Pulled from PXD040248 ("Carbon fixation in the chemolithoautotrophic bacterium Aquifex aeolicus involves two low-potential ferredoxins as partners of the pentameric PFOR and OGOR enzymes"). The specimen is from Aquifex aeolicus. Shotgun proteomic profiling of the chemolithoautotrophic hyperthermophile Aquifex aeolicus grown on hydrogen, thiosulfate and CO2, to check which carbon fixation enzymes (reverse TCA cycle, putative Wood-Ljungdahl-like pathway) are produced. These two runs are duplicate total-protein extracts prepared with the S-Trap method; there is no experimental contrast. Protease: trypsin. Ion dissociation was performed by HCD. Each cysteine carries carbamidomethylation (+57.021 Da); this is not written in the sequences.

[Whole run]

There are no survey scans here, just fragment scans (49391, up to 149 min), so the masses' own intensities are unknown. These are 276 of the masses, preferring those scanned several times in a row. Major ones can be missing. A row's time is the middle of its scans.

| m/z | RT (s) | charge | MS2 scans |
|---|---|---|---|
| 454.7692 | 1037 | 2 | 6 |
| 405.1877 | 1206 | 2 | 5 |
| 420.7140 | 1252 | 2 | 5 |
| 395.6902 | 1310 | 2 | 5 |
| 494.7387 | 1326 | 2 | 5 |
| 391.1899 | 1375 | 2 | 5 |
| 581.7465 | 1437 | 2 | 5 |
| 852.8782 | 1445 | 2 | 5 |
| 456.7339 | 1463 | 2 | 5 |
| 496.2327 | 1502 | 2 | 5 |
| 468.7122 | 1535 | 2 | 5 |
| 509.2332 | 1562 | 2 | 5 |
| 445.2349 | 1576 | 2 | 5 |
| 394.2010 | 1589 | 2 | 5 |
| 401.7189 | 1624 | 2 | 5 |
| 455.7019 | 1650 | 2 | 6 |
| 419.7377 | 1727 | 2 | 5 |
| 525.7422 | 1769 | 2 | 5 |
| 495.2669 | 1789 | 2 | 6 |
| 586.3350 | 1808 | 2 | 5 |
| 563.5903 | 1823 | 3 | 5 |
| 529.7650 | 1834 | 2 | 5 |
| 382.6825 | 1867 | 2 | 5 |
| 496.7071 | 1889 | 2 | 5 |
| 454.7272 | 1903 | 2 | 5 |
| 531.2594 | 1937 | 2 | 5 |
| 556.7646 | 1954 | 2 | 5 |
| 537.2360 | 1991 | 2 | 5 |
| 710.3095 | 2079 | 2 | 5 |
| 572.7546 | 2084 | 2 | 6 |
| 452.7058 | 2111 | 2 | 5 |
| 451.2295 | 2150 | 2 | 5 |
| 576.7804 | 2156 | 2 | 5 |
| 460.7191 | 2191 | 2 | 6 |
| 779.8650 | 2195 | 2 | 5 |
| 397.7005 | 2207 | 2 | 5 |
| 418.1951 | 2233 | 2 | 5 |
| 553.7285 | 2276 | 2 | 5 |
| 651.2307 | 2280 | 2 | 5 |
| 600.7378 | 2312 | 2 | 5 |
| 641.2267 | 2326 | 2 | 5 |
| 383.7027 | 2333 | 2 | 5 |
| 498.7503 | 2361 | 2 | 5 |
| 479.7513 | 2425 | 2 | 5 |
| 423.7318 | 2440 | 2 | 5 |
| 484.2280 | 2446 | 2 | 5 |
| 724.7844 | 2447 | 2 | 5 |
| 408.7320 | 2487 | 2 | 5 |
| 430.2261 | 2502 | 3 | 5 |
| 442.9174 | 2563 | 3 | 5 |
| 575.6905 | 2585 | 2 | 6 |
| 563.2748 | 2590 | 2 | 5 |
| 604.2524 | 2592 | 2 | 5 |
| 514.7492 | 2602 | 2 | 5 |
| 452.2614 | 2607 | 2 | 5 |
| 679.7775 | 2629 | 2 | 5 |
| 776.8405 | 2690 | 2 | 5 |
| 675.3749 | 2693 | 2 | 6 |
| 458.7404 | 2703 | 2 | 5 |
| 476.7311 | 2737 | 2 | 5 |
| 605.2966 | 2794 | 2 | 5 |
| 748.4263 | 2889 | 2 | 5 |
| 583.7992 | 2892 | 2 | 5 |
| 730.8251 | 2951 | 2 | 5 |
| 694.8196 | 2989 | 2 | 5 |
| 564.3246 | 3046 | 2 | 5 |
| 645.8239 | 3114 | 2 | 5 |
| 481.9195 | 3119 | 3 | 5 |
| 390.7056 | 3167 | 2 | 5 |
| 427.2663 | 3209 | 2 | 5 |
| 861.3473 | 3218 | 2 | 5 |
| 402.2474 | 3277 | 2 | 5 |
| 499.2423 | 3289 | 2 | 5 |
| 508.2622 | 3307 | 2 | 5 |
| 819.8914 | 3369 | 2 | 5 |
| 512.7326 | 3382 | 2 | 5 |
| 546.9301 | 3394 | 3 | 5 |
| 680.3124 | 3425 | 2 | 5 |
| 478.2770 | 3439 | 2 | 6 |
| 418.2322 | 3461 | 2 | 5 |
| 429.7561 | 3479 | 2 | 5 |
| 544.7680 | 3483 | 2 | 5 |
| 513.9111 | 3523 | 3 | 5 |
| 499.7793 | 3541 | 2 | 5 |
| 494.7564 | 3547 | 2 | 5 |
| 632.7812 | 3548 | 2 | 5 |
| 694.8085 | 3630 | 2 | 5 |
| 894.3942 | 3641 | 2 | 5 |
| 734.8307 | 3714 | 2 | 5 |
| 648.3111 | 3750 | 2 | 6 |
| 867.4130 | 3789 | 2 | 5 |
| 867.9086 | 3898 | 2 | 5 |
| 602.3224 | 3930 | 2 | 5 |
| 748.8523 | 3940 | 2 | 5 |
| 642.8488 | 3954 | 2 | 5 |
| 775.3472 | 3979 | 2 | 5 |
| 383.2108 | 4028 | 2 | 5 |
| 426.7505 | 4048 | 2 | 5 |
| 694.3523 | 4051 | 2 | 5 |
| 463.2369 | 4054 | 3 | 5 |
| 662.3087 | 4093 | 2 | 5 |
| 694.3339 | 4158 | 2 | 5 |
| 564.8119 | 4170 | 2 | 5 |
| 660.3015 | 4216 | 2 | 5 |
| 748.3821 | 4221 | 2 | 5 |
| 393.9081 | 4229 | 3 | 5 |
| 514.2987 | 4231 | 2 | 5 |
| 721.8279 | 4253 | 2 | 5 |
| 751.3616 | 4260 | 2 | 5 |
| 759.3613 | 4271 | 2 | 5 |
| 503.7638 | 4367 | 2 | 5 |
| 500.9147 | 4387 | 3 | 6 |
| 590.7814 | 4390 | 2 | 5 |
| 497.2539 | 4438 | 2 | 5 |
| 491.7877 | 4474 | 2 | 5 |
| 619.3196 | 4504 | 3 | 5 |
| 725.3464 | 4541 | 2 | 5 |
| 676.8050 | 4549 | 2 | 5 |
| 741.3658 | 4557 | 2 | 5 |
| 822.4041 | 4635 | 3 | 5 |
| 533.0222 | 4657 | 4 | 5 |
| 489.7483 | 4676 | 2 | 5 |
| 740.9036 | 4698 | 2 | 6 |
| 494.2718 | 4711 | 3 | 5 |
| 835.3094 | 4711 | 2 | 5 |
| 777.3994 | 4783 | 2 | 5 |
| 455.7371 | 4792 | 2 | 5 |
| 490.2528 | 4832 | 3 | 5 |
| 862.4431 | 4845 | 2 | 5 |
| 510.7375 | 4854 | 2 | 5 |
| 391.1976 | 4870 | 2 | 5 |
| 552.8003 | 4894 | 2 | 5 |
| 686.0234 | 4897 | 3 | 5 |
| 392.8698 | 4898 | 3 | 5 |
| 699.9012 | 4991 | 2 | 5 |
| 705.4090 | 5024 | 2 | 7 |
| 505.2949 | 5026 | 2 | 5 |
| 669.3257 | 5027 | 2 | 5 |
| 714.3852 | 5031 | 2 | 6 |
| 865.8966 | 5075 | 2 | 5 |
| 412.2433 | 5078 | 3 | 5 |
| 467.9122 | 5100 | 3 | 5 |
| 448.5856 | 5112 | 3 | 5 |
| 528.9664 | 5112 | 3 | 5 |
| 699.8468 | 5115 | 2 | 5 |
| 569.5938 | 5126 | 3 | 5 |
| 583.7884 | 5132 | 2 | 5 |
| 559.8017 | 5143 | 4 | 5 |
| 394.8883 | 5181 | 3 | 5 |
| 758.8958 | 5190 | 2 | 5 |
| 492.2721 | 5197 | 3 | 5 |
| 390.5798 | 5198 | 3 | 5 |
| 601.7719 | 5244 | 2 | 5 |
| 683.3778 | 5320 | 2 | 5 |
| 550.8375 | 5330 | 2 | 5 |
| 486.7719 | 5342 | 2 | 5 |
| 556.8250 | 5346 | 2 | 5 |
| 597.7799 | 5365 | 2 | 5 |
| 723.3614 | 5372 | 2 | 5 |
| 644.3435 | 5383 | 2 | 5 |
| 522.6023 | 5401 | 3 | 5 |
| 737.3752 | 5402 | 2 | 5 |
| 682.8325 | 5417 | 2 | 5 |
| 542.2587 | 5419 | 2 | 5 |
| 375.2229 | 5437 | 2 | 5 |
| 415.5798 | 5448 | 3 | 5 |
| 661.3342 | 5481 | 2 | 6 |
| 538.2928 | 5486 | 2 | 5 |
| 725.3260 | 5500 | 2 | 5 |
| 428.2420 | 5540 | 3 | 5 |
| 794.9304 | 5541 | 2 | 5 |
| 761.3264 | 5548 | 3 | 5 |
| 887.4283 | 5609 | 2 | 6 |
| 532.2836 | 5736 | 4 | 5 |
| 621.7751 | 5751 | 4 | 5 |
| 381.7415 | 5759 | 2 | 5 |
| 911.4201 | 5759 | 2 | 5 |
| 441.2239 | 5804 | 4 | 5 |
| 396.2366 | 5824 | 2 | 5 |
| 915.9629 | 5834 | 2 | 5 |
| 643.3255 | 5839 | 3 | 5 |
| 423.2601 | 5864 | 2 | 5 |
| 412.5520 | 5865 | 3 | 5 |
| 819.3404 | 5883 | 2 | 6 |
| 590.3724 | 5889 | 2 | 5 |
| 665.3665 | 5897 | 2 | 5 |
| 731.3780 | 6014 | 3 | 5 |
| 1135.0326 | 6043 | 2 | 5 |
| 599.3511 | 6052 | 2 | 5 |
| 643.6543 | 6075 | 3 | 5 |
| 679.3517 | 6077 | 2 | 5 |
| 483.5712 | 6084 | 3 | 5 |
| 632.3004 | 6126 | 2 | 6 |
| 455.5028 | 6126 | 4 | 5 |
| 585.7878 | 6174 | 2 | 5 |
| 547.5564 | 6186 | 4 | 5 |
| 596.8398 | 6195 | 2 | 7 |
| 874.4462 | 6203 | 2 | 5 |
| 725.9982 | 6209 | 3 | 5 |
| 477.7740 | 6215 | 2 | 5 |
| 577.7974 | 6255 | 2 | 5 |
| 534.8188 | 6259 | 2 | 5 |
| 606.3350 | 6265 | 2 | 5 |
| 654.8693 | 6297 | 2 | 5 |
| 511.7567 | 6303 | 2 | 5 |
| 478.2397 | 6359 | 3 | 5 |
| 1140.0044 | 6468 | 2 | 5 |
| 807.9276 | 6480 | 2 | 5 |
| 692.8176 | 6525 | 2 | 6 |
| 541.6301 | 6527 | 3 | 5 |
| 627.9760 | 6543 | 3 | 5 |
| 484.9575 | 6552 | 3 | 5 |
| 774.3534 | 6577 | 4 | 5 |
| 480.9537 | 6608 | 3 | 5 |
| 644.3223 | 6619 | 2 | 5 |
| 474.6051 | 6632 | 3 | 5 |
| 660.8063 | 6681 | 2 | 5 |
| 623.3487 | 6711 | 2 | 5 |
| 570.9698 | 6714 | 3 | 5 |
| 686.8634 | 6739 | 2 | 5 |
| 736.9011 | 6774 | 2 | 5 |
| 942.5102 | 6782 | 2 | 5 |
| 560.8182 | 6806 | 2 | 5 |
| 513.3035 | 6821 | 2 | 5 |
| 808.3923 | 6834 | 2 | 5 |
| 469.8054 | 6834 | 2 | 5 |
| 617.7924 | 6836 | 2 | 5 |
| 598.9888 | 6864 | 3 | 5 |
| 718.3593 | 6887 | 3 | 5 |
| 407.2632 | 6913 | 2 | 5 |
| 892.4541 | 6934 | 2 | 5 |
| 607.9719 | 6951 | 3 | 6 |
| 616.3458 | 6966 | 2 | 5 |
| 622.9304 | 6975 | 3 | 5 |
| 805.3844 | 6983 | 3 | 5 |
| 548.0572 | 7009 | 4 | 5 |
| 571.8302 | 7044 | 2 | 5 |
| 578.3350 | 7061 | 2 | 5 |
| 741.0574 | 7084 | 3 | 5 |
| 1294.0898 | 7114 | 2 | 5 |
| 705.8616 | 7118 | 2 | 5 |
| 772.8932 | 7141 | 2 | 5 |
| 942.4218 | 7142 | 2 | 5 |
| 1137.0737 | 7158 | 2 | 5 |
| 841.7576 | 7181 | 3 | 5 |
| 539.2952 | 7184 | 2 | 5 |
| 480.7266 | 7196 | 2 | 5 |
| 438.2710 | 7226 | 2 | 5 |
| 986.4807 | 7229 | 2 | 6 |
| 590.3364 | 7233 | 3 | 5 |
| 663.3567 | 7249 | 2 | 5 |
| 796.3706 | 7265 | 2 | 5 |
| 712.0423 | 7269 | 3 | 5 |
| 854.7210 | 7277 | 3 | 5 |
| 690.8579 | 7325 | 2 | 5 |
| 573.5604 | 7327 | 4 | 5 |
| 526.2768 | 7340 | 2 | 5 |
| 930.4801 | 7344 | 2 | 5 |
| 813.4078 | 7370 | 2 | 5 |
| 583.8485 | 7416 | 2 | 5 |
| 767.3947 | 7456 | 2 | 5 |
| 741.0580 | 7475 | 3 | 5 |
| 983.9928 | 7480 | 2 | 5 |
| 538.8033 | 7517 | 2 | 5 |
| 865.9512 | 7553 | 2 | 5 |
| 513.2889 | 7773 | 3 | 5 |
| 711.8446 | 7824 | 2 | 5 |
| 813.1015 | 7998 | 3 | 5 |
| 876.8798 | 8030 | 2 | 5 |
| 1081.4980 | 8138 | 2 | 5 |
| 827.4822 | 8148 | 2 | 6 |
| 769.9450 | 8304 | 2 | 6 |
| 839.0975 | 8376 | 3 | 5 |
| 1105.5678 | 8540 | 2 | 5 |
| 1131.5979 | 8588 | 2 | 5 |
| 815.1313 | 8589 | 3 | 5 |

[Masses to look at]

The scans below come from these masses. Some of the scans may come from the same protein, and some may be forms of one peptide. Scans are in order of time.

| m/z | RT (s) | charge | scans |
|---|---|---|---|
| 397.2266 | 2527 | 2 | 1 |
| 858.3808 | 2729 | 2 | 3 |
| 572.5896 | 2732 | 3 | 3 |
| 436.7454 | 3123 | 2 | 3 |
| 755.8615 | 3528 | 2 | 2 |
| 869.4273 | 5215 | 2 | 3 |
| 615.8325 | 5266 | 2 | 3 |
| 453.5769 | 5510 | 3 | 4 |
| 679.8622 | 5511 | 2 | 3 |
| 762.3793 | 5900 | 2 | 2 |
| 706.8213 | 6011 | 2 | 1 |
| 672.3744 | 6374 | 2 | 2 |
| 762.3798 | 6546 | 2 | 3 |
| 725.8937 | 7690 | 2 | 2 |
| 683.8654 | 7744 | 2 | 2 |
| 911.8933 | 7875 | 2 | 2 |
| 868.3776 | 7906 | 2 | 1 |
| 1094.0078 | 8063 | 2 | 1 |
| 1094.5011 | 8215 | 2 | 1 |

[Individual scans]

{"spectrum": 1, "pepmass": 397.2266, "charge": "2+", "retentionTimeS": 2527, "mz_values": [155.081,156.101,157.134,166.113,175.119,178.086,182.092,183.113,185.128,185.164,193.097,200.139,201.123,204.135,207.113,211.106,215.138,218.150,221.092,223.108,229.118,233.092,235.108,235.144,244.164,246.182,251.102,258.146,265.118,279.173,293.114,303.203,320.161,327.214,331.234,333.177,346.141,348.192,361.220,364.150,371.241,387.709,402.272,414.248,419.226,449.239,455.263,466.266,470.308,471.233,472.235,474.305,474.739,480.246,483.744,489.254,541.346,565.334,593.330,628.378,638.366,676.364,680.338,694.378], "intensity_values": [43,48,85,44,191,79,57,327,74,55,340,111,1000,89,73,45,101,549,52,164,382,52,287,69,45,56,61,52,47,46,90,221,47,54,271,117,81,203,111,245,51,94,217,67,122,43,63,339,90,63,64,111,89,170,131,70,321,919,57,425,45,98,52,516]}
Peptide: VEYAIAK
P(correct): 98%
Protein: Beta sliding clamp (dnaN, O67725)
Matched peaks: 200.139 (y(2)-H2O+), 201.123 (a(2)+), 211.106 (b(2)-H2O+), 218.150 (y(2)+), 229.118 (b(2)+), 331.234 (y(3)+), 346.141 (internal EYA-H2O), 348.192 (internal YAI), 364.150 (internal EYA), 402.272 (y(4)+), 419.226 (internal YAIA), 565.334 (y(5)+), 676.364 (y(6)-H2O+), 694.378 (y(6)+)

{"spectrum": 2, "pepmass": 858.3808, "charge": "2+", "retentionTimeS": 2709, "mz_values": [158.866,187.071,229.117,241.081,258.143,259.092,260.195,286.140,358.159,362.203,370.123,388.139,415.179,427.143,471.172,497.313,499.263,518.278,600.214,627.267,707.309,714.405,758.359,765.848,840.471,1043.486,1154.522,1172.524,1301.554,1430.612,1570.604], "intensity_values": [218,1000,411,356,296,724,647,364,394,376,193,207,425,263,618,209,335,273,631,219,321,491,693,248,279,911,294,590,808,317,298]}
Peptide: GEVEEEGEVCVHSQK
P(correct): 99%
Protein: Beta sliding clamp (dnaN, O67725)
Matched peaks: 187.071 (b(2)+), 229.117 (internal EV), 241.081 (internal EE-H2O), 258.143 (a(3)+), 259.092 (internal EE), 286.140 (b(3)+), 358.159 (internal EVE), 362.203 (y(3)+), 415.179 (b(4)+), 499.263 (y(4)+), 707.309 (y(12)-NH3++), 758.359 (y(6)+), 1043.486 (y(9)+), 1154.522 (y(10)-H2O+), 1172.524 (y(10)+), 1301.554 (y(11)+), 1430.612 (y(12)+)

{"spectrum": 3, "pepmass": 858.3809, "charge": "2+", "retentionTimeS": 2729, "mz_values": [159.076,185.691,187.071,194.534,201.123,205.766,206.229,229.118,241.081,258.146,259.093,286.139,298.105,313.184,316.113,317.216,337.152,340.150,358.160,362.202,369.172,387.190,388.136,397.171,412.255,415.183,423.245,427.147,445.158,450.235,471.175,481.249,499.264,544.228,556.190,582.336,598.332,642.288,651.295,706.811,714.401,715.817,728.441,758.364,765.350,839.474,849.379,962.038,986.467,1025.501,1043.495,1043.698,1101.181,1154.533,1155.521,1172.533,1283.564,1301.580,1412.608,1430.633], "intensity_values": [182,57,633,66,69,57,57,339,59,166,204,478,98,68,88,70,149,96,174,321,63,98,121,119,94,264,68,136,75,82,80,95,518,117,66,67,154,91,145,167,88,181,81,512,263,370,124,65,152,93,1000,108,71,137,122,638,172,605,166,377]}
The same precursor as scan 2 and at about the same time. The peaks in common include that scan's b(4)+, y(3)+, y(4)+, y(6)+, y(9)+, y(10)+, y(11)+ and y(12)+.
Peptide: GEVEEEGEVCVHSQK
P(correct): 99%
Protein: Beta sliding clamp (dnaN, O67725)
Matched peaks: 159.076 (a(2)+), 187.071 (b(2)+), 201.123 (internal EV-CO), 229.118 (internal EV), 241.081 (internal EE-H2O), 258.146 (a(3)+), 259.093 (internal EE), 286.139 (b(3)+), 298.105 (internal EEG-H2O), 316.113 (internal EEG), 340.150 (internal EVE-H2O), 358.160 (internal EVE), 362.202 (y(3)+), 387.190 (a(4)+), 388.136 (internal EEE), 397.171 (b(4)-H2O+), 415.183 (b(4)+), 445.158 (internal EEEG), 481.249 (y(4)-H2O+), 499.264 (y(4)+), 544.228 (b(5)+), 598.332 (y(5)+), 642.288 (y(11)-H2O++), 651.295 (y(11)++), 706.811 (y(12)-H2O++), 715.817 (y(12)++), 758.364 (y(6)+), 765.350 (y(13)++), 849.379 (parent-H2O++), 986.467 (y(8)+), 1043.495 (y(9)+), 1154.533 (y(10)-H2O+), 1155.521 (y(10)-NH3+), 1172.533 (y(10)+), 1283.564 (y(11)-H2O+), 1301.580 (y(11)+), 1412.608 (y(12)-H2O+), 1430.633 (y(12)+)

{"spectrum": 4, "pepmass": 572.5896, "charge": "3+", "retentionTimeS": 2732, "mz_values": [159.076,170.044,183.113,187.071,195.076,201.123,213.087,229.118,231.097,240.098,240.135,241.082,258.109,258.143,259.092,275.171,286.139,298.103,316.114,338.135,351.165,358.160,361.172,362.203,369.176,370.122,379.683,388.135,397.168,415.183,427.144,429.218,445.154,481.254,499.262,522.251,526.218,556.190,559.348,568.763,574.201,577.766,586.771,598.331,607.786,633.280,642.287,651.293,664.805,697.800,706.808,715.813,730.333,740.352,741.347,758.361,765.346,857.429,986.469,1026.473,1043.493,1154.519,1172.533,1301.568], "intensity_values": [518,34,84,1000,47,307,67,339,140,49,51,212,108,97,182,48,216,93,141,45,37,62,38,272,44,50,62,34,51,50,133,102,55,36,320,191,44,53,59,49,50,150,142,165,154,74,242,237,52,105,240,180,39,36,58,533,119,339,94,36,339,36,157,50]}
The same neutral mass as scan 2, at another charge and at about the same time. Shared peaks include that scan's b(3)+, b(4)+, y(3)+, y(4)+, y(6)+, y(9)+, y(10)+ and y(11)+.
Peptide: GEVEEEGEVCVHSQK
P(correct): 99%
Protein: Beta sliding clamp (dnaN, O67725)
Matched peaks: 159.076 (a(2)+), 187.071 (b(2)+), 201.123 (internal EV-CO), 229.118 (internal EV), 231.097 (internal EE-CO), 241.082 (internal EE-H2O), 258.143 (a(3)+), 259.092 (internal EE), 275.171 (y(2)+), 286.139 (b(3)+), 298.103 (internal EEG-H2O), 316.114 (internal EEG), 358.160 (internal EVE), 362.203 (y(3)+), 370.122 (internal EEE-H2O), 379.683 (y(6)++), 388.135 (internal EEE), 397.168 (b(4)-H2O+), 415.183 (b(4)+), 429.218 (y(7)++), 445.154 (internal EEEG), 481.254 (y(4)-H2O+), 499.262 (y(4)+), 522.251 (y(9)++), 526.218 (b(5)-H2O+), 577.766 (y(10)-H2O++), 586.771 (y(10)++), 598.331 (y(5)+), 642.287 (y(11)-H2O++), 651.293 (y(11)++), 706.808 (y(12)-H2O++), 715.813 (y(12)++), 740.352 (y(6)-H2O+), 758.361 (y(6)+), 765.346 (y(13)++), 857.429 (y(7)+), 986.469 (y(8)+), 1026.473 (y(9)-NH3+), 1043.493 (y(9)+), 1154.519 (y(10)-H2O+), 1172.533 (y(10)+), 1301.568 (y(11)+)

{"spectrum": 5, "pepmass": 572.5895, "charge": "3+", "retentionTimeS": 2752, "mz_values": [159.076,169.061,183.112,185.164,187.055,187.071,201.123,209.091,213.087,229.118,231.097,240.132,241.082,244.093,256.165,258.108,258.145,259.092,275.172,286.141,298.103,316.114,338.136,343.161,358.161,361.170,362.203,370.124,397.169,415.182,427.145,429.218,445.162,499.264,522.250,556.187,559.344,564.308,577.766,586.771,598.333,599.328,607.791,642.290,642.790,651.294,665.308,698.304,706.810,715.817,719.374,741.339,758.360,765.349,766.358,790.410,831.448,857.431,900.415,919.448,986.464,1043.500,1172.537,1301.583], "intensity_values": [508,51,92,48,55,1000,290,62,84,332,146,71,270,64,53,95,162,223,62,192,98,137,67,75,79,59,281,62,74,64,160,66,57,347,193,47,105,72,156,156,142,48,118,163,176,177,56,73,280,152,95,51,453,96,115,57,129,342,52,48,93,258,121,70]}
Same precursor as scan 4 and at about the same time. Shared peaks include scan 4's y(9)+, y(9)++, y(10)+, y(10)++, y(11)+, y(11)++, y(12)++ and y(13)++.
Peptide: GEVEEEGEVCVHSQK
P(correct): 99%
Protein: Beta sliding clamp (dnaN, O67725)
Matched peaks: 159.076 (a(2)+), 169.061 (b(2)-H2O+), 187.071 (b(2)+), 201.123 (internal EV-CO), 229.118 (internal EV), 231.097 (internal EE-CO), 241.082 (internal EE-H2O), 258.145 (a(3)+), 259.092 (internal EE), 275.172 (y(2)+), 286.141 (b(3)+), 298.103 (internal EEG-H2O), 316.114 (internal EEG), 358.161 (internal EVE), 362.203 (y(3)+), 397.169 (b(4)-H2O+), 415.182 (b(4)+), 429.218 (y(7)++), 499.264 (y(4)+), 522.250 (y(9)++), 577.766 (y(10)-H2O++), 586.771 (y(10)++), 598.333 (y(5)+), 642.290 (y(11)-H2O++), 642.790 (y(11)-NH3++), 651.294 (y(11)++), 706.810 (y(12)-H2O++), 715.817 (y(12)++), 741.339 (y(6)-NH3+), 758.360 (y(6)+), 765.349 (y(13)++), 857.431 (y(7)+), 986.464 (y(8)+), 1043.500 (y(9)+), 1172.537 (y(10)+), 1301.583 (y(11)+)

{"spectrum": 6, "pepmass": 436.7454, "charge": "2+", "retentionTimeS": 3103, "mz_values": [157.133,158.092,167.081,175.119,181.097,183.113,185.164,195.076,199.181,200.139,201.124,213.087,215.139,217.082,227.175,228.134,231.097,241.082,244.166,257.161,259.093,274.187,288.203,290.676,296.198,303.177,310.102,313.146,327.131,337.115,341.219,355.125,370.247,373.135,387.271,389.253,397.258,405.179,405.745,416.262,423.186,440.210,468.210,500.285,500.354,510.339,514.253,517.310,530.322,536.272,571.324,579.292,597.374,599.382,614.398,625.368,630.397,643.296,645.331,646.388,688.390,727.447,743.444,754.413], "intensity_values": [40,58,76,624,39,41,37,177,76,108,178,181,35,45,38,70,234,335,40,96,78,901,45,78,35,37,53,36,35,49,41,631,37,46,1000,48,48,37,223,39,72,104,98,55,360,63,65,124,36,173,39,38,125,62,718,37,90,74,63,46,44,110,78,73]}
Peptide: EENLIVR
P(correct): 99%
Protein: Beta sliding clamp (dnaN, O67725)
Matched peaks: 158.092 (y(1)-NH3+), 175.119 (y(1)+), 199.181 (internal LI-CO), 200.139 (internal NL-CO), 227.175 (internal LI), 228.134 (internal NL), 231.097 (a(2)+), 241.082 (b(2)-H2O+), 257.161 (y(2)-NH3+), 259.093 (b(2)+), 274.187 (y(2)+), 341.219 (internal NLI), 355.125 (b(3)-H2O+), 370.247 (y(3)-NH3+), 373.135 (b(3)+), 387.271 (y(3)+), 468.210 (b(4)-H2O+), 500.354 (y(4)+), 597.374 (y(5)-NH3+), 614.398 (y(5)+), 743.444 (y(6)+)
Further peaks fit a co-eluting peptide: M[+15.9949]PLQTLR (2+, m/z 437.74): 288.203 (y(2)+), 389.253 (y(3)+), 517.310 (y(4)+), 630.397 (y(5)+), 727.447 (y(6)+)

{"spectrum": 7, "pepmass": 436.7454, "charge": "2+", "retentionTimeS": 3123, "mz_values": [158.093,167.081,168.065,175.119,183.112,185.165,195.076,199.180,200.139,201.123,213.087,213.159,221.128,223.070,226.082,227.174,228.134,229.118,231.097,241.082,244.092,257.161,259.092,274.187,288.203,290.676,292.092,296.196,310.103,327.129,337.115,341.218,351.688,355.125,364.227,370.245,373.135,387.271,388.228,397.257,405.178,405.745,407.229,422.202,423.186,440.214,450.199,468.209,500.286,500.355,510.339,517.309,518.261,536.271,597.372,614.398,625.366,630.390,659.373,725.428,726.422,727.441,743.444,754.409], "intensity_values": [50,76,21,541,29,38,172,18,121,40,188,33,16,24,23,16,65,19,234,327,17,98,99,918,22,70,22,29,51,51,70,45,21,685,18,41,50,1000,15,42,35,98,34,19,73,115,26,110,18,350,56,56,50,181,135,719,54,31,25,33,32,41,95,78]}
Same precursor as scan 6 and at about the same time. The peaks in common include that scan's b(2)+, b(3)+, y(1)+, y(2)+, y(3)+, y(4)+, y(5)+ and y(6)+.
Peptide: EENLIVR
P(correct): 99%
Protein: Beta sliding clamp (dnaN, O67725)
Matched peaks: 158.093 (y(1)-NH3+), 175.119 (y(1)+), 185.165 (internal IV-CO), 199.180 (internal LI-CO), 200.139 (internal NL-CO), 213.159 (internal IV), 226.082 (internal EN-H2O), 227.174 (internal LI), 228.134 (internal NL), 231.097 (a(2)+), 241.082 (b(2)-H2O+), 244.092 (internal EN), 257.161 (y(2)-NH3+), 259.092 (b(2)+), 274.187 (y(2)+), 341.218 (internal NLI), 355.125 (b(3)-H2O+), 370.245 (y(3)-NH3+), 373.135 (b(3)+), 387.271 (y(3)+), 468.209 (b(4)-H2O+), 500.355 (y(4)+), 597.372 (y(5)-NH3+), 614.398 (y(5)+), 725.428 (y(6)-H2O+), 743.444 (y(6)+)

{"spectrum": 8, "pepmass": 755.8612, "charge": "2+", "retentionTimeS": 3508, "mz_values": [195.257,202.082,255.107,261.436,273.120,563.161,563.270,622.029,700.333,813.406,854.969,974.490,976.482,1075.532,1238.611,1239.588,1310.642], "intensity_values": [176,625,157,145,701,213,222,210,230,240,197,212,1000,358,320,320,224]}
Peptide: NSAYVYLHTEGEK
P(correct): 99%
Protein: Beta sliding clamp (dnaN, O67725)
Matched peaks: 202.082 (b(2)+), 255.107 (b(3)-H2O+), 273.120 (b(3)+), 563.270 (y(5)+), 700.333 (y(6)+), 813.406 (y(7)+), 976.482 (y(8)+), 1075.532 (y(9)+), 1238.611 (y(10)+)

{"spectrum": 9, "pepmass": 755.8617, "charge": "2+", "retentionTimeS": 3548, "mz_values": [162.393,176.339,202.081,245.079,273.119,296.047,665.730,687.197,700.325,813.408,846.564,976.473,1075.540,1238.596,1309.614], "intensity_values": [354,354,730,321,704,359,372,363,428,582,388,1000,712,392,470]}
The same precursor as scan 8. Recurring here: scan 8's b(2)+, b(3)+, y(6)+, y(7)+, y(8)+, y(9)+ and y(10)+.
Peptide: NSAYVYLHTEGEK
P(correct): 99%
Protein: Beta sliding clamp (dnaN, O67725)
Matched peaks: 202.081 (b(2)+), 273.119 (b(3)+), 700.325 (y(6)+), 813.408 (y(7)+), 976.473 (y(8)+), 1075.540 (y(9)+), 1238.596 (y(10)+)

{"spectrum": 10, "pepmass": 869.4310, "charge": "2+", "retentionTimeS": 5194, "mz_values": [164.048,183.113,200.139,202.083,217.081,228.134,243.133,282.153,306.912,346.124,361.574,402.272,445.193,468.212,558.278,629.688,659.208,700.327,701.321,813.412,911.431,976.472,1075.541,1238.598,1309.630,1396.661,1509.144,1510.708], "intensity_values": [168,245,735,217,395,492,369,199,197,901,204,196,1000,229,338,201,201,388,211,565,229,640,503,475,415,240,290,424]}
Against scan 9, the neutral mass is about 227.14 Da heavier. The peaks in common include that scan's y(6)+, y(7)+, y(8)+, y(9)+ and y(10)+.
Peptide: NLNSAYVYLHTEGEK
P(correct): 90%
Protein: Beta sliding clamp (dnaN, O67725)
Matched peaks: 200.139 (a(2)+), 202.083 (internal NS), 228.134 (b(2)+), 445.193 (y(4)-NH3+), 700.327 (y(6)+), 813.412 (y(7)+), 976.472 (y(8)+), 1075.541 (y(9)+), 1238.598 (y(10)+), 1309.630 (y(11)+), 1396.661 (y(12)+), 1510.708 (y(13)+)

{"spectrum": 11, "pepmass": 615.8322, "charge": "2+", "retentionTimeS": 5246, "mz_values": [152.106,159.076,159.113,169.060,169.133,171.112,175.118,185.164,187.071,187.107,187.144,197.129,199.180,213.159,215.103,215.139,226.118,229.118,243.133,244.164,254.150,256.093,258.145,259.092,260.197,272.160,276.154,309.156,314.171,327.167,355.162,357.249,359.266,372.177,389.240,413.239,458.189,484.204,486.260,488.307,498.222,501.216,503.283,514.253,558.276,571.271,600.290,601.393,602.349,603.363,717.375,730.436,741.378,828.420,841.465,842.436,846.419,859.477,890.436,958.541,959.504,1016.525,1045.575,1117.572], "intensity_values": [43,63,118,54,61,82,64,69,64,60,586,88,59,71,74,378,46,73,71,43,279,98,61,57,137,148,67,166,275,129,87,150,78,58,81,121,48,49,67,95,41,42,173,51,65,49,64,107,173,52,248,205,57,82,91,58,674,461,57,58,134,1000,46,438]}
Peptide: ITGIEDVNIEK
P(correct): 99%
Protein: Beta sliding clamp (dnaN, O67725)
Matched peaks: 159.076 (internal TG), 171.112 (internal GI), 187.107 (internal DV-CO), 187.144 (a(2)+), 197.129 (b(2)-H2O+), 215.103 (internal DV), 215.139 (b(2)+), 243.133 (internal IE), 244.164 (a(3)+), 254.150 (b(3)-H2O+), 258.145 (y(2)-H2O+), 272.160 (b(3)+), 276.154 (y(2)+), 389.240 (y(3)+), 458.189 (internal EDVN), 486.260 (y(4)-NH3+), 503.283 (y(4)+), 602.349 (y(5)+), 717.375 (y(6)+), 846.419 (y(7)+), 959.504 (y(8)+), 1016.525 (y(9)+), 1117.572 (y(10)+)

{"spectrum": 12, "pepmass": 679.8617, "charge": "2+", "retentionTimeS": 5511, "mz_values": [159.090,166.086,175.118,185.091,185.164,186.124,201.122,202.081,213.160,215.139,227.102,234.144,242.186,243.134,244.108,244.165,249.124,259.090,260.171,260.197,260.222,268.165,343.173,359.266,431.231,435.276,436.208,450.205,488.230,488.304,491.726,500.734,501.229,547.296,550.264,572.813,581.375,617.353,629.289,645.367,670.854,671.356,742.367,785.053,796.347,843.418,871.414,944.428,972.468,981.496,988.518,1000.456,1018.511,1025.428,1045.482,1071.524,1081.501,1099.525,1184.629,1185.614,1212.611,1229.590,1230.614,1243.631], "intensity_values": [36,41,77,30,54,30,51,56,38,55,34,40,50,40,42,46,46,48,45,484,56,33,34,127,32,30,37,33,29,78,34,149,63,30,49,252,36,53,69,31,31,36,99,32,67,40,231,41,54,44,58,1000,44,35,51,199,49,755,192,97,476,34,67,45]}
Peptide: VDREELEEVLK
P(correct): 99%
Protein: Beta sliding clamp (dnaN, O67725)
Matched peaks: 185.164 (internal VL-CO), 213.160 (internal VL), 215.139 (internal EL-CO), 242.186 (y(2)-H2O+), 243.134 (internal EL), 259.090 (internal EE), 260.197 (y(2)+), 359.266 (y(3)+), 436.208 (b(7)++), 488.304 (y(4)+), 491.726 (b(8)-H2O++), 500.734 (b(8)++), 550.264 (b(9)++), 572.813 (y(9)++), 617.353 (y(5)+), 629.289 (b(5)+), 670.854 (parent-H2O++), 671.356 (parent-H2O++ iso1), 742.367 (b(6)+), 843.418 (a(7)+), 871.414 (b(7)+), 972.468 (a(8)+), 988.518 (y(8)+), 1000.456 (b(8)+), 1071.524 (a(9)+), 1099.525 (b(9)+), 1212.611 (b(10)+)

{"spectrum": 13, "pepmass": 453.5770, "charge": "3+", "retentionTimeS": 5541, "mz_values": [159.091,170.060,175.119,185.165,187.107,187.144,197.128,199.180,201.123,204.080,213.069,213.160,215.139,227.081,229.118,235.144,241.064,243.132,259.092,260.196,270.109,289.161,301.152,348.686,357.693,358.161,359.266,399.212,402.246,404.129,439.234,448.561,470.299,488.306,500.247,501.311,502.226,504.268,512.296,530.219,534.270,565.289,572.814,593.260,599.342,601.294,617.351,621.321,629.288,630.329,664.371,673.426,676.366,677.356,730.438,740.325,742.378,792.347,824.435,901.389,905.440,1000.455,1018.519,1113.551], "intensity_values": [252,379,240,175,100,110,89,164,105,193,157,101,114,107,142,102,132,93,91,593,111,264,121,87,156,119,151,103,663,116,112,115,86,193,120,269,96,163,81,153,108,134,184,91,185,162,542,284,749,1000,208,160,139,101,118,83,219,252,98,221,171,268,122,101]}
Same neutral mass as scan 12, at another charge and at about the same time. Recurring here: that scan's b(5)+, b(6)+, b(8)+, y(2)+, y(3)+, y(4)+, y(5)+ and y(9)++.
Peptide: VDREELEEVLK
P(correct): 99%
Protein: Beta sliding clamp (dnaN, O67725)
Matched peaks: 187.107 (a(2)+), 260.196 (y(2)+), 358.161 (internal EEV), 359.266 (y(3)+), 470.299 (y(4)-H2O+), 488.306 (y(4)+), 500.247 (b(4)+), 530.219 (internal DREE), 572.814 (y(9)++), 599.342 (y(5)-H2O+), 601.294 (a(5)+), 617.351 (y(5)+), 621.321 (y(10)-H2O++), 629.288 (b(5)+), 630.329 (y(10)++), 730.438 (y(6)+), 742.378 (b(6)+), 1000.455 (b(8)+)

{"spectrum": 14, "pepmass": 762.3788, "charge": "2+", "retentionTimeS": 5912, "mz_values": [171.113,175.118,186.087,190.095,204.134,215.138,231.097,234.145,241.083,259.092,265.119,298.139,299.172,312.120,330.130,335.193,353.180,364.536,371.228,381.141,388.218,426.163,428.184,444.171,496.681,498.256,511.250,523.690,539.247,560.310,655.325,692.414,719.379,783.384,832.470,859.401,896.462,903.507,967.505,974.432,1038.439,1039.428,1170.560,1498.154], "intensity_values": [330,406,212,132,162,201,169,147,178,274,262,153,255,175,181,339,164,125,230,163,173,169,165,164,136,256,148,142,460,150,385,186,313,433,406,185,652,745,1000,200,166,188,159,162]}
Peptide: EEANIALQGM[+15.9949]YLR
P(correct): 99%
Protein: Beta sliding clamp (dnaN, O67725)
Matched peaks: 175.118 (y(1)+), 186.087 (internal AN), 231.097 (a(2)+), 241.083 (b(2)-H2O+), 259.092 (b(2)+), 299.172 (internal ANI), 312.120 (b(3)-H2O+), 330.130 (b(3)+), 426.163 (b(4)-H2O+), 444.171 (b(4)+), 539.247 (b(5)-H2O+), 655.325 (y(5)+), 783.384 (y(6)+), 832.470 (y(7)-CH4SO+), 896.462 (y(7)+), 903.507 (y(8)-CH4SO+), 967.505 (y(8)+)

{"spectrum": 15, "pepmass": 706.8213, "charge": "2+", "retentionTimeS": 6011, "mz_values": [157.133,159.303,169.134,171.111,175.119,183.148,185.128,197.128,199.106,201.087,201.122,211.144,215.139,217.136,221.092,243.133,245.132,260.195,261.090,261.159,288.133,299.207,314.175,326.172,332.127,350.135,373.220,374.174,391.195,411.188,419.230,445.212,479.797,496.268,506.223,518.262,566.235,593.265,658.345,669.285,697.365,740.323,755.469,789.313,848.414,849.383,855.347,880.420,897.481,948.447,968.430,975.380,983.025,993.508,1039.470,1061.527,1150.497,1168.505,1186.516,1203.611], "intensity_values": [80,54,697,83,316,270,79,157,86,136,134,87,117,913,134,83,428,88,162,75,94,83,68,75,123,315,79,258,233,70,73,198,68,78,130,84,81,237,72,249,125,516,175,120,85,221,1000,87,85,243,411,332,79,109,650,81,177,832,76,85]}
Peptide: LMEALDAYDSER
P(correct): 99%
Protein: Beta sliding clamp (dnaN, O67725)
Matched peaks: 157.133 (internal AL-CO), 175.119 (y(1)+), 185.128 (internal AL), 201.087 (internal EA), 217.136 (a(2)+), 245.132 (b(2)+), 261.090 (internal ME), 332.127 (internal MEA), 350.135 (internal DAY), 374.174 (b(3)+), 391.195 (y(3)+), 445.212 (b(4)+), 506.223 (y(4)+), 669.285 (y(5)+), 740.323 (y(6)+), 855.347 (y(7)+), 968.430 (y(8)+), 1039.470 (y(9)+), 1150.497 (y(10)-H2O+), 1168.505 (y(10)+)

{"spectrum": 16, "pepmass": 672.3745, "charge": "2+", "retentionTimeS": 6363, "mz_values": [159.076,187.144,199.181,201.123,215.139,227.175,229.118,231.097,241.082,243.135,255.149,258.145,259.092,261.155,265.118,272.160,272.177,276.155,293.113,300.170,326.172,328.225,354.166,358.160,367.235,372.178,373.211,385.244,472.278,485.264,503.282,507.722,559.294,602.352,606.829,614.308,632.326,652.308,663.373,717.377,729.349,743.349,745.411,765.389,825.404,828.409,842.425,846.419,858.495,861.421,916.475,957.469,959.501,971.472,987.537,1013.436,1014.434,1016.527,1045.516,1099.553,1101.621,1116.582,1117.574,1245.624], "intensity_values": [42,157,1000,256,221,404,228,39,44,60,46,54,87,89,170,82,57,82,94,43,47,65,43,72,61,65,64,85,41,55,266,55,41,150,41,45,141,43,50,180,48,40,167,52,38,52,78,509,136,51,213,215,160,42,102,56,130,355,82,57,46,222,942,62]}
Compared with scan 11, the neutral mass is about 113.08 Da heavier. Recurring here: scan 11's y(2)+, y(4)+, y(5)+, y(6)+, y(7)+, y(8)+, y(9)+ and y(10)+. Moved by the same mass: scan 11's b(2)+ to 328.225 (b(3)+ here), b(3)+ to 385.244 (b(4)+ here).
Peptide: LITGIEDVNIEK
P(correct): 99%
Protein: Beta sliding clamp (dnaN, O67725)
Matched peaks: 159.076 (internal TG), 187.144 (internal IT-CO), 199.181 (a(2)+), 215.139 (internal IT), 227.175 (b(2)+), 243.135 (internal IE), 258.145 (y(2)-H2O+), 272.160 (internal ITG), 276.155 (y(2)+), 328.225 (b(3)+), 367.235 (b(4)-H2O+), 385.244 (b(4)+), 503.282 (y(4)+), 559.294 (y(10)++), 602.352 (y(5)+), 606.829 (y(11)-H2O++), 663.373 (parent-H2O++), 717.377 (y(6)+), 828.409 (y(7)-H2O+), 846.419 (y(7)+), 959.501 (y(8)+), 1016.527 (y(9)+), 1099.553 (y(10)-H2O+), 1117.574 (y(10)+)
Further peaks fit a co-eluting peptide: VEEELLEEINK (2+, m/z 672.85): 229.118 (b(2)+), 261.155 (y(2)+), 358.160 (b(3)+), 632.326 (y(5)+), 745.411 (y(6)+), 858.495 (y(7)+), 987.537 (y(8)+), 1116.582 (y(9)+), 1245.624 (y(10)+)

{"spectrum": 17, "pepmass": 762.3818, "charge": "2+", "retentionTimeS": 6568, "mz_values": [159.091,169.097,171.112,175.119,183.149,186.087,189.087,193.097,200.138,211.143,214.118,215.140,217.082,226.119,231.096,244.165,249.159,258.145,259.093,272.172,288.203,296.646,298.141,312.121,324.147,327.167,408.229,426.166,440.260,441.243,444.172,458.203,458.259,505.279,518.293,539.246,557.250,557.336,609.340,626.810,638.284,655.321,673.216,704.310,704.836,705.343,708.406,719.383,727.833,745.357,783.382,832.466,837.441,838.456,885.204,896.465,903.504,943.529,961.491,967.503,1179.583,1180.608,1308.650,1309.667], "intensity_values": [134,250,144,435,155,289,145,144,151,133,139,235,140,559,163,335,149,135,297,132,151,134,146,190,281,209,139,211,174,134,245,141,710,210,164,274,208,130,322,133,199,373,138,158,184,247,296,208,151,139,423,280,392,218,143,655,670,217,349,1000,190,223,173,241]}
The same precursor as scan 14, but 11 min later. Shared peaks include that scan's b(2)+, b(4)+, y(1)+, y(5)+, y(6)+, y(7)+ and y(8)+.
Peptide: EEANIALQGM[+15.9949]YLR
P(correct): 99%
Protein: Beta sliding clamp (dnaN, O67725)
Matched peaks: 175.119 (y(1)+), 231.096 (a(2)+), 259.093 (b(2)+), 288.203 (y(2)+), 312.121 (b(3)-H2O+), 426.166 (b(4)-H2O+), 444.172 (b(4)+), 539.246 (b(5)-H2O+), 557.250 (b(5)+), 655.321 (y(5)+), 719.383 (y(6)-CH4SO+), 783.382 (y(6)+), 832.466 (y(7)-CH4SO+), 896.465 (y(7)+), 903.504 (y(8)-CH4SO+), 967.503 (y(8)+)
Further peaks fit a co-eluting peptide: VNEDNLEVFSTVR (2+, m/z 761.38): 214.118 (b(2)+), 609.340 (y(5)+), 708.406 (y(6)+), 837.441 (y(7)+), 1308.650 (y(11)+)

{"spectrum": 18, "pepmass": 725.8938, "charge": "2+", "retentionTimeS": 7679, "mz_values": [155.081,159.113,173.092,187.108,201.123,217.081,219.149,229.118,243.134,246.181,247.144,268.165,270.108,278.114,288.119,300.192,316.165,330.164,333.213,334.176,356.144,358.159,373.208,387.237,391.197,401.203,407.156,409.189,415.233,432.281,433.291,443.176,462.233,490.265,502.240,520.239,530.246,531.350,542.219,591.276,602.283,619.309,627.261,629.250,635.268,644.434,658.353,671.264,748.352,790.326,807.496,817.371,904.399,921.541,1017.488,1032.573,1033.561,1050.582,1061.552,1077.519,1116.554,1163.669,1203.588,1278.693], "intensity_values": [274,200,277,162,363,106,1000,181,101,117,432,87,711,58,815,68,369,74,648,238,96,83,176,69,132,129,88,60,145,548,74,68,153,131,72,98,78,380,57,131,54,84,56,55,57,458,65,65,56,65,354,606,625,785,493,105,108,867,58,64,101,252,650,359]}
Peptide: ATDLENYLVVSVK
P(correct): 99%
Protein: Beta sliding clamp (dnaN, O67725)
Matched peaks: 155.081 (b(2)-H2O+), 159.113 (internal VS-CO), 173.092 (b(2)+), 187.108 (internal VS), 201.123 (internal DL-CO), 217.081 (internal TD), 229.118 (internal DL), 243.134 (internal LE), 246.181 (y(2)+), 270.108 (b(3)-H2O+), 278.114 (internal NY), 288.119 (b(3)+), 330.164 (internal TDL), 333.213 (y(3)+), 358.159 (internal DLE), 373.208 (a(4)+), 391.197 (internal NYL), 401.203 (b(4)+), 407.156 (internal ENY), 432.281 (y(4)+), 490.265 (internal NYLV), 520.239 (internal LENY), 530.246 (b(5)+), 531.350 (y(5)+), 627.261 (b(6)-NH3+), 644.434 (y(6)+), 790.326 (b(7)-NH3+), 807.496 (y(7)+), 921.541 (y(8)+), 1032.573 (y(9)-H2O+), 1033.561 (y(9)-NH3+), 1050.582 (y(9)+), 1163.669 (y(10)+), 1278.693 (y(11)+)
Further peaks fit a co-eluting peptide: FVSVLSPEEWEK (2+, m/z 725.37): 247.144 (b(2)+), 334.176 (b(3)+), 462.233 (y(3)+), 591.276 (y(4)+), 817.371 (y(6)+), 904.399 (y(7)+), 1017.488 (y(8)+), 1116.554 (y(9)+), 1203.588 (y(10)+)

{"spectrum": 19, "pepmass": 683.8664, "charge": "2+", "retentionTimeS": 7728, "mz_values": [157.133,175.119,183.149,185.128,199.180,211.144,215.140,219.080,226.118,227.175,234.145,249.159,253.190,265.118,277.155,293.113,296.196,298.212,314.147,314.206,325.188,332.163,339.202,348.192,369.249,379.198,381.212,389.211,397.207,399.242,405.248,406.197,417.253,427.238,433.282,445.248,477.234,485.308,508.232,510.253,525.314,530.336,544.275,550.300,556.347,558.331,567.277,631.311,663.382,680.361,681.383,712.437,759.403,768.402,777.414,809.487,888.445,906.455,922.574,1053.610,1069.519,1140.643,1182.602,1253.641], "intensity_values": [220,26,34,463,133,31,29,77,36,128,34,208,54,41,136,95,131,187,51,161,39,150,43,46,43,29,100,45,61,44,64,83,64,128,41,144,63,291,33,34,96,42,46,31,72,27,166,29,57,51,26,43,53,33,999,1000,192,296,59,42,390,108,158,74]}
Peptide: LALYEPLGEFSK
P(correct): 99%
Protein: Beta sliding clamp (dnaN, O67725)
Matched peaks: 157.133 (a(2)+), 183.149 (internal PL-CO), 185.128 (b(2)+), 211.144 (internal PL), 234.145 (y(2)+), 249.159 (internal LY-CO), 265.118 (internal YE-CO), 277.155 (internal LY), 293.113 (internal YE), 298.212 (b(3)+), 348.192 (internal ALY), 381.212 (y(3)+), 389.211 (y(7)++), 397.207 (internal EPLG), 406.197 (internal LYE), 477.234 (internal ALYE), 510.253 (y(4)+), 544.275 (internal PLGEF), 567.277 (y(5)+), 631.311 (internal PLGEFS), 680.361 (y(6)+), 759.403 (y(7)-H2O+), 777.414 (y(7)+), 888.445 (y(8)-H2O+), 906.455 (y(8)+), 1069.519 (y(9)+), 1182.602 (y(10)+), 1253.641 (y(11)+)
Further peaks fit a co-eluting peptide: LLSMIPGVAPQLK (2+, m/z 683.91): 227.175 (b(2)+), 314.206 (b(3)+), 445.248 (b(4)+), 485.308 (y(4)+), 556.347 (y(5)+), 558.331 (b(5)+), 712.437 (y(7)+), 809.487 (y(8)+), 922.574 (y(9)+), 1053.610 (y(10)+), 1140.643 (y(11)+)

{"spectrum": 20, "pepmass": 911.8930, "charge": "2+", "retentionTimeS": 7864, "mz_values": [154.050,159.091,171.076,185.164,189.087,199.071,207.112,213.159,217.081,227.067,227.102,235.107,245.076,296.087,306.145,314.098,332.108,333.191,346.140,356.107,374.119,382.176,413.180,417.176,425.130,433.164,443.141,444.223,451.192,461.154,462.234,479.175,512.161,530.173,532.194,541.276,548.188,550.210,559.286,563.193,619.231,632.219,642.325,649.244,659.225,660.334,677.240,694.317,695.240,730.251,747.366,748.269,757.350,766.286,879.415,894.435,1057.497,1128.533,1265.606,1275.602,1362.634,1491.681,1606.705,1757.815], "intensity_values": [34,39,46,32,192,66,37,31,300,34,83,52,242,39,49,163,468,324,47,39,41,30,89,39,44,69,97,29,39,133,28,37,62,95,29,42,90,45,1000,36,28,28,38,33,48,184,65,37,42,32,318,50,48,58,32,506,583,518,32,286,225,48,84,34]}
Peptide: SEDESFAYFSTPEWK
P(correct): 99%
Protein: Beta sliding clamp (dnaN, O67725)
Matched peaks: 159.091 (immonium W), 189.087 (a(2)+), 199.071 (b(2)-H2O+), 207.112 (internal SF-CO), 217.081 (b(2)+), 227.067 (internal ED-H2O), 227.102 (internal PE), 235.107 (internal SF), 245.076 (internal ED), 306.145 (internal SFA), 314.098 (b(3)-H2O+), 332.108 (b(3)+), 333.191 (y(2)+), 356.107 (internal EDE-H2O), 374.119 (internal EDE), 382.176 (internal FAY), 413.180 (internal PEW), 443.141 (b(4)-H2O+), 444.223 (y(3)-H2O+), 461.154 (b(4)+), 462.234 (y(3)+), 479.175 (internal DESF), 530.173 (b(5)-H2O+), 541.276 (y(4)-H2O+), 559.286 (y(4)+), 642.325 (y(5)-H2O+), 660.334 (y(5)+), 677.240 (b(6)-H2O+), 747.366 (y(6)+), 766.286 (b(7)+), 894.435 (y(7)+), 1057.497 (y(8)+), 1128.533 (y(9)+), 1275.602 (y(10)+), 1362.634 (y(11)+), 1491.681 (y(12)+), 1606.705 (y(13)+)

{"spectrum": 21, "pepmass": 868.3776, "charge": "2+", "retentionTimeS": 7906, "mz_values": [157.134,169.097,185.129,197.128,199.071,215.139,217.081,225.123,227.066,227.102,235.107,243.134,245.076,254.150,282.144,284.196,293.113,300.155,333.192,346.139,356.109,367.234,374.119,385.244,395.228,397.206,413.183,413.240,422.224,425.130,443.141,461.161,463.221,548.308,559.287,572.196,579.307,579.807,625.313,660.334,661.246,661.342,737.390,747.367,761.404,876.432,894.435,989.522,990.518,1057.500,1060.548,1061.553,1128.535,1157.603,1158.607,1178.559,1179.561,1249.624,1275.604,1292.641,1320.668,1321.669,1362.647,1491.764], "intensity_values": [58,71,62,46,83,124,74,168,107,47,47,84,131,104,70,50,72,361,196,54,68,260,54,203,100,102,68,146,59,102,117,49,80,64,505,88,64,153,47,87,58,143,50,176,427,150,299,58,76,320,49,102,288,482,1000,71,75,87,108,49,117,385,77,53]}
Compared with scan 20, the neutral mass is about 87.03 Da lighter. The peaks in common include scan 20's y(4)+, y(5)+, y(6)+, y(7)+, y(8)+, y(9)+, y(10)+ and y(11)+. Shifted by that mass: scan 20's b(3)+ to 245.076 (b(2)+ here), b(4)+ to 374.119 (b(3)+ here).
Peptide: EDESFAYFSTPEWK
P(correct): 99%
Protein: Beta sliding clamp (dnaN, O67725)
Matched peaks: 217.081 (a(2)+), 227.066 (b(2)-H2O+), 245.076 (b(2)+), 333.192 (y(2)+), 356.109 (b(3)-H2O+), 374.119 (b(3)+), 413.183 (internal PEW), 443.141 (b(4)-H2O+), 559.287 (y(4)+), 660.334 (y(5)+), 661.246 (b(6)-H2O+), 747.367 (y(6)+), 876.432 (y(7)-H2O+), 894.435 (y(7)+), 1057.500 (y(8)+), 1128.535 (y(9)+), 1275.604 (y(10)+), 1362.647 (y(11)+)

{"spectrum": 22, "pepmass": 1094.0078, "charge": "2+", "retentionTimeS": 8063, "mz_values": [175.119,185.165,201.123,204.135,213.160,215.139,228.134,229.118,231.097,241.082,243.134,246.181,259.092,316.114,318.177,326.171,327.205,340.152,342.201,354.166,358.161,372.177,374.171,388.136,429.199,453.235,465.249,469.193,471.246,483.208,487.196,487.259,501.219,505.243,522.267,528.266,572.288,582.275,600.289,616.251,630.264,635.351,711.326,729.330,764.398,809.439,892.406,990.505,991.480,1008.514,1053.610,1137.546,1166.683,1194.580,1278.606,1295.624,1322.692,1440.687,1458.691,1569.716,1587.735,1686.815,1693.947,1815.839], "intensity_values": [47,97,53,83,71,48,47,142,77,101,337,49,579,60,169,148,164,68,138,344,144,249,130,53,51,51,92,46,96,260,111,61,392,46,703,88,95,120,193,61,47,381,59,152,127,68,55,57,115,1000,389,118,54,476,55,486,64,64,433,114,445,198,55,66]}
Peptide: EEIEVEYTGEPFEIGFNGK
P(correct): 99%
Protein: Beta sliding clamp (dnaN, O67725)
Matched peaks: 201.123 (internal EV-CO), 204.135 (y(2)+), 215.139 (internal EI-CO), 229.118 (internal EV), 231.097 (a(2)+), 241.082 (b(2)-H2O+), 243.134 (internal EI), 259.092 (b(2)+), 318.177 (y(3)+), 340.152 (internal EVE-H2O), 342.201 (internal IEV), 354.166 (b(3)-H2O+), 358.161 (internal EVE), 372.177 (b(3)+), 374.171 (internal EPF), 465.249 (y(4)+), 471.246 (internal EIEV), 483.208 (b(4)-H2O+), 487.259 (internal PFEI), 501.219 (b(4)+), 505.243 (y(5)-NH3+), 522.267 (y(5)+), 582.275 (b(5)-H2O+), 600.289 (b(5)+), 635.351 (y(6)+), 711.326 (b(6)-H2O+), 729.330 (b(6)+), 764.398 (y(7)+), 990.505 (y(9)-H2O+), 991.480 (y(9)-NH3+), 1008.514 (y(9)+), 1194.580 (y(11)+), 1278.606 (y(12)-NH3+), 1295.624 (y(12)+), 1440.687 (y(13)-H2O+), 1458.691 (y(13)+), 1569.716 (y(14)-H2O+), 1587.735 (y(14)+), 1686.815 (y(15)+), 1815.839 (y(16)+)

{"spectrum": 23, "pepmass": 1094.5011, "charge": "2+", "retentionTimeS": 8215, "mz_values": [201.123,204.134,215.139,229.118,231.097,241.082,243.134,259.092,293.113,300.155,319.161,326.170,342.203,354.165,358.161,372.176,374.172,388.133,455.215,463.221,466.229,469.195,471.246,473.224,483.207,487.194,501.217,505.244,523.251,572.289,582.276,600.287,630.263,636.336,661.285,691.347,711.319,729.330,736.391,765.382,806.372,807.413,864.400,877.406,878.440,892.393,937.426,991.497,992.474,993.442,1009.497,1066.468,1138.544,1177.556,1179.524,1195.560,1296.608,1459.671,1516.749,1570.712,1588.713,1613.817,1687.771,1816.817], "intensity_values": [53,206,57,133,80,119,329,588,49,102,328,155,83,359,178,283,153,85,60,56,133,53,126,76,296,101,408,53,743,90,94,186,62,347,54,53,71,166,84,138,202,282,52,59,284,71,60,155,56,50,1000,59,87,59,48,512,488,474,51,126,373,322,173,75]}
Compared with scan 22, this peptide measures about 0.99 Da heavier. Shared peaks include scan 22's b(2)+, b(3)+, b(4)+, b(5)+, b(6)+ and y(2)+. Shifted by that mass: that scan's y(3)+ to 319.161, y(4)+ to 466.229, y(5)+ to 523.251, y(6)+ to 636.336, y(7)+ to 765.382.
Peptide: EEIEVEYTGEPFEIGFN[+0.9840]GK
P(correct): 99%
Protein: Beta sliding clamp (dnaN, O67725)
Matched peaks: 201.123 (internal EV-CO), 204.134 (y(2)+), 215.139 (internal EI-CO), 229.118 (internal EV), 231.097 (a(2)+), 241.082 (b(2)-H2O+), 243.134 (internal EI), 259.092 (b(2)+), 293.113 (internal EY), 300.155 (internal EIG), 319.161 (y(3)+), 342.203 (internal IEV), 354.165 (b(3)-H2O+), 358.161 (internal EVE), 372.176 (b(3)+), 374.172 (internal EPF), 466.229 (y(4)+), 471.246 (internal EIEV), 473.224 (a(4)+), 483.207 (b(4)-H2O+), 501.217 (b(4)+), 523.251 (y(5)+), 572.289 (a(5)+), 582.276 (b(5)-H2O+), 600.287 (b(5)+), 636.336 (y(6)+), 691.347 (internal PFEIGF), 711.319 (b(6)-H2O+), 729.330 (b(6)+), 765.382 (y(7)+), 864.400 (a(7)+), 892.393 (b(7)+), 991.497 (y(9)-H2O+), 992.474 (y(9)-NH3+), 993.442 (b(8)+), 1009.497 (y(9)+), 1138.544 (y(10)+), 1177.556 (y(11)-H2O+), 1195.560 (y(11)+), 1296.608 (y(12)+), 1459.671 (y(13)+), 1570.712 (y(14)-H2O+), 1588.713 (y(14)+), 1687.771 (y(15)+), 1816.817 (y(16)+)

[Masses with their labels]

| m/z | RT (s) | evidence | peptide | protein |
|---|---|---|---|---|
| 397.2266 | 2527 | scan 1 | VEYAIAK | dnaN |
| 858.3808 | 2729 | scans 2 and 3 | GEVEEEGEVCVHSQK | dnaN |
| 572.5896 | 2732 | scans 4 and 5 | GEVEEEGEVCVHSQK | dnaN |
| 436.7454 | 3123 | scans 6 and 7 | EENLIVR | dnaN |
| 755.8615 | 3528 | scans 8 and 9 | NSAYVYLHTEGEK | dnaN |
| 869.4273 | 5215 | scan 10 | NLNSAYVYLHTEGEK | dnaN |
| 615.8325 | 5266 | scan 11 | ITGIEDVNIEK | dnaN |
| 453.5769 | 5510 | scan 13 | VDREELEEVLK | dnaN |
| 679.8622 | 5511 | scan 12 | VDREELEEVLK | dnaN |
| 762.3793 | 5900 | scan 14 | EEANIALQGM[+15.9949]YLR | dnaN |
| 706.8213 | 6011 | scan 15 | LMEALDAYDSER | dnaN |
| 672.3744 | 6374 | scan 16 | LITGIEDVNIEK | dnaN |
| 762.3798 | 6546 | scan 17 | EEANIALQGM[+15.9949]YLR | dnaN |
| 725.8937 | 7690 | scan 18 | ATDLENYLVVSVK | dnaN |
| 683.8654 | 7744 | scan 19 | LALYEPLGEFSK | dnaN |
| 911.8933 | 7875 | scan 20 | SEDESFAYFSTPEWK | dnaN |
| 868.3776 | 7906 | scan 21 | EDESFAYFSTPEWK | dnaN |
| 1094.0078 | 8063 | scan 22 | EEIEVEYTGEPFEIGFNGK | dnaN |
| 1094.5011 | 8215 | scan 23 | EEIEVEYTGEPFEIGFN[+0.9840]GK | dnaN |

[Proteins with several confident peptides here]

- Scans 1, 2, 3, 4, 5, 6, 7, 8, 9, 10, 11, 12, 13, 14, 15, 16, 17, 18, 19, 20, 21, 22 and 23: 15 peptides of Beta sliding clamp (dnaN, O67725). These scans cover residues 5-15, 39-73, 80-94, 139-158, 174-185, 200-226, 299-317 and 319-330 of its 363 residues.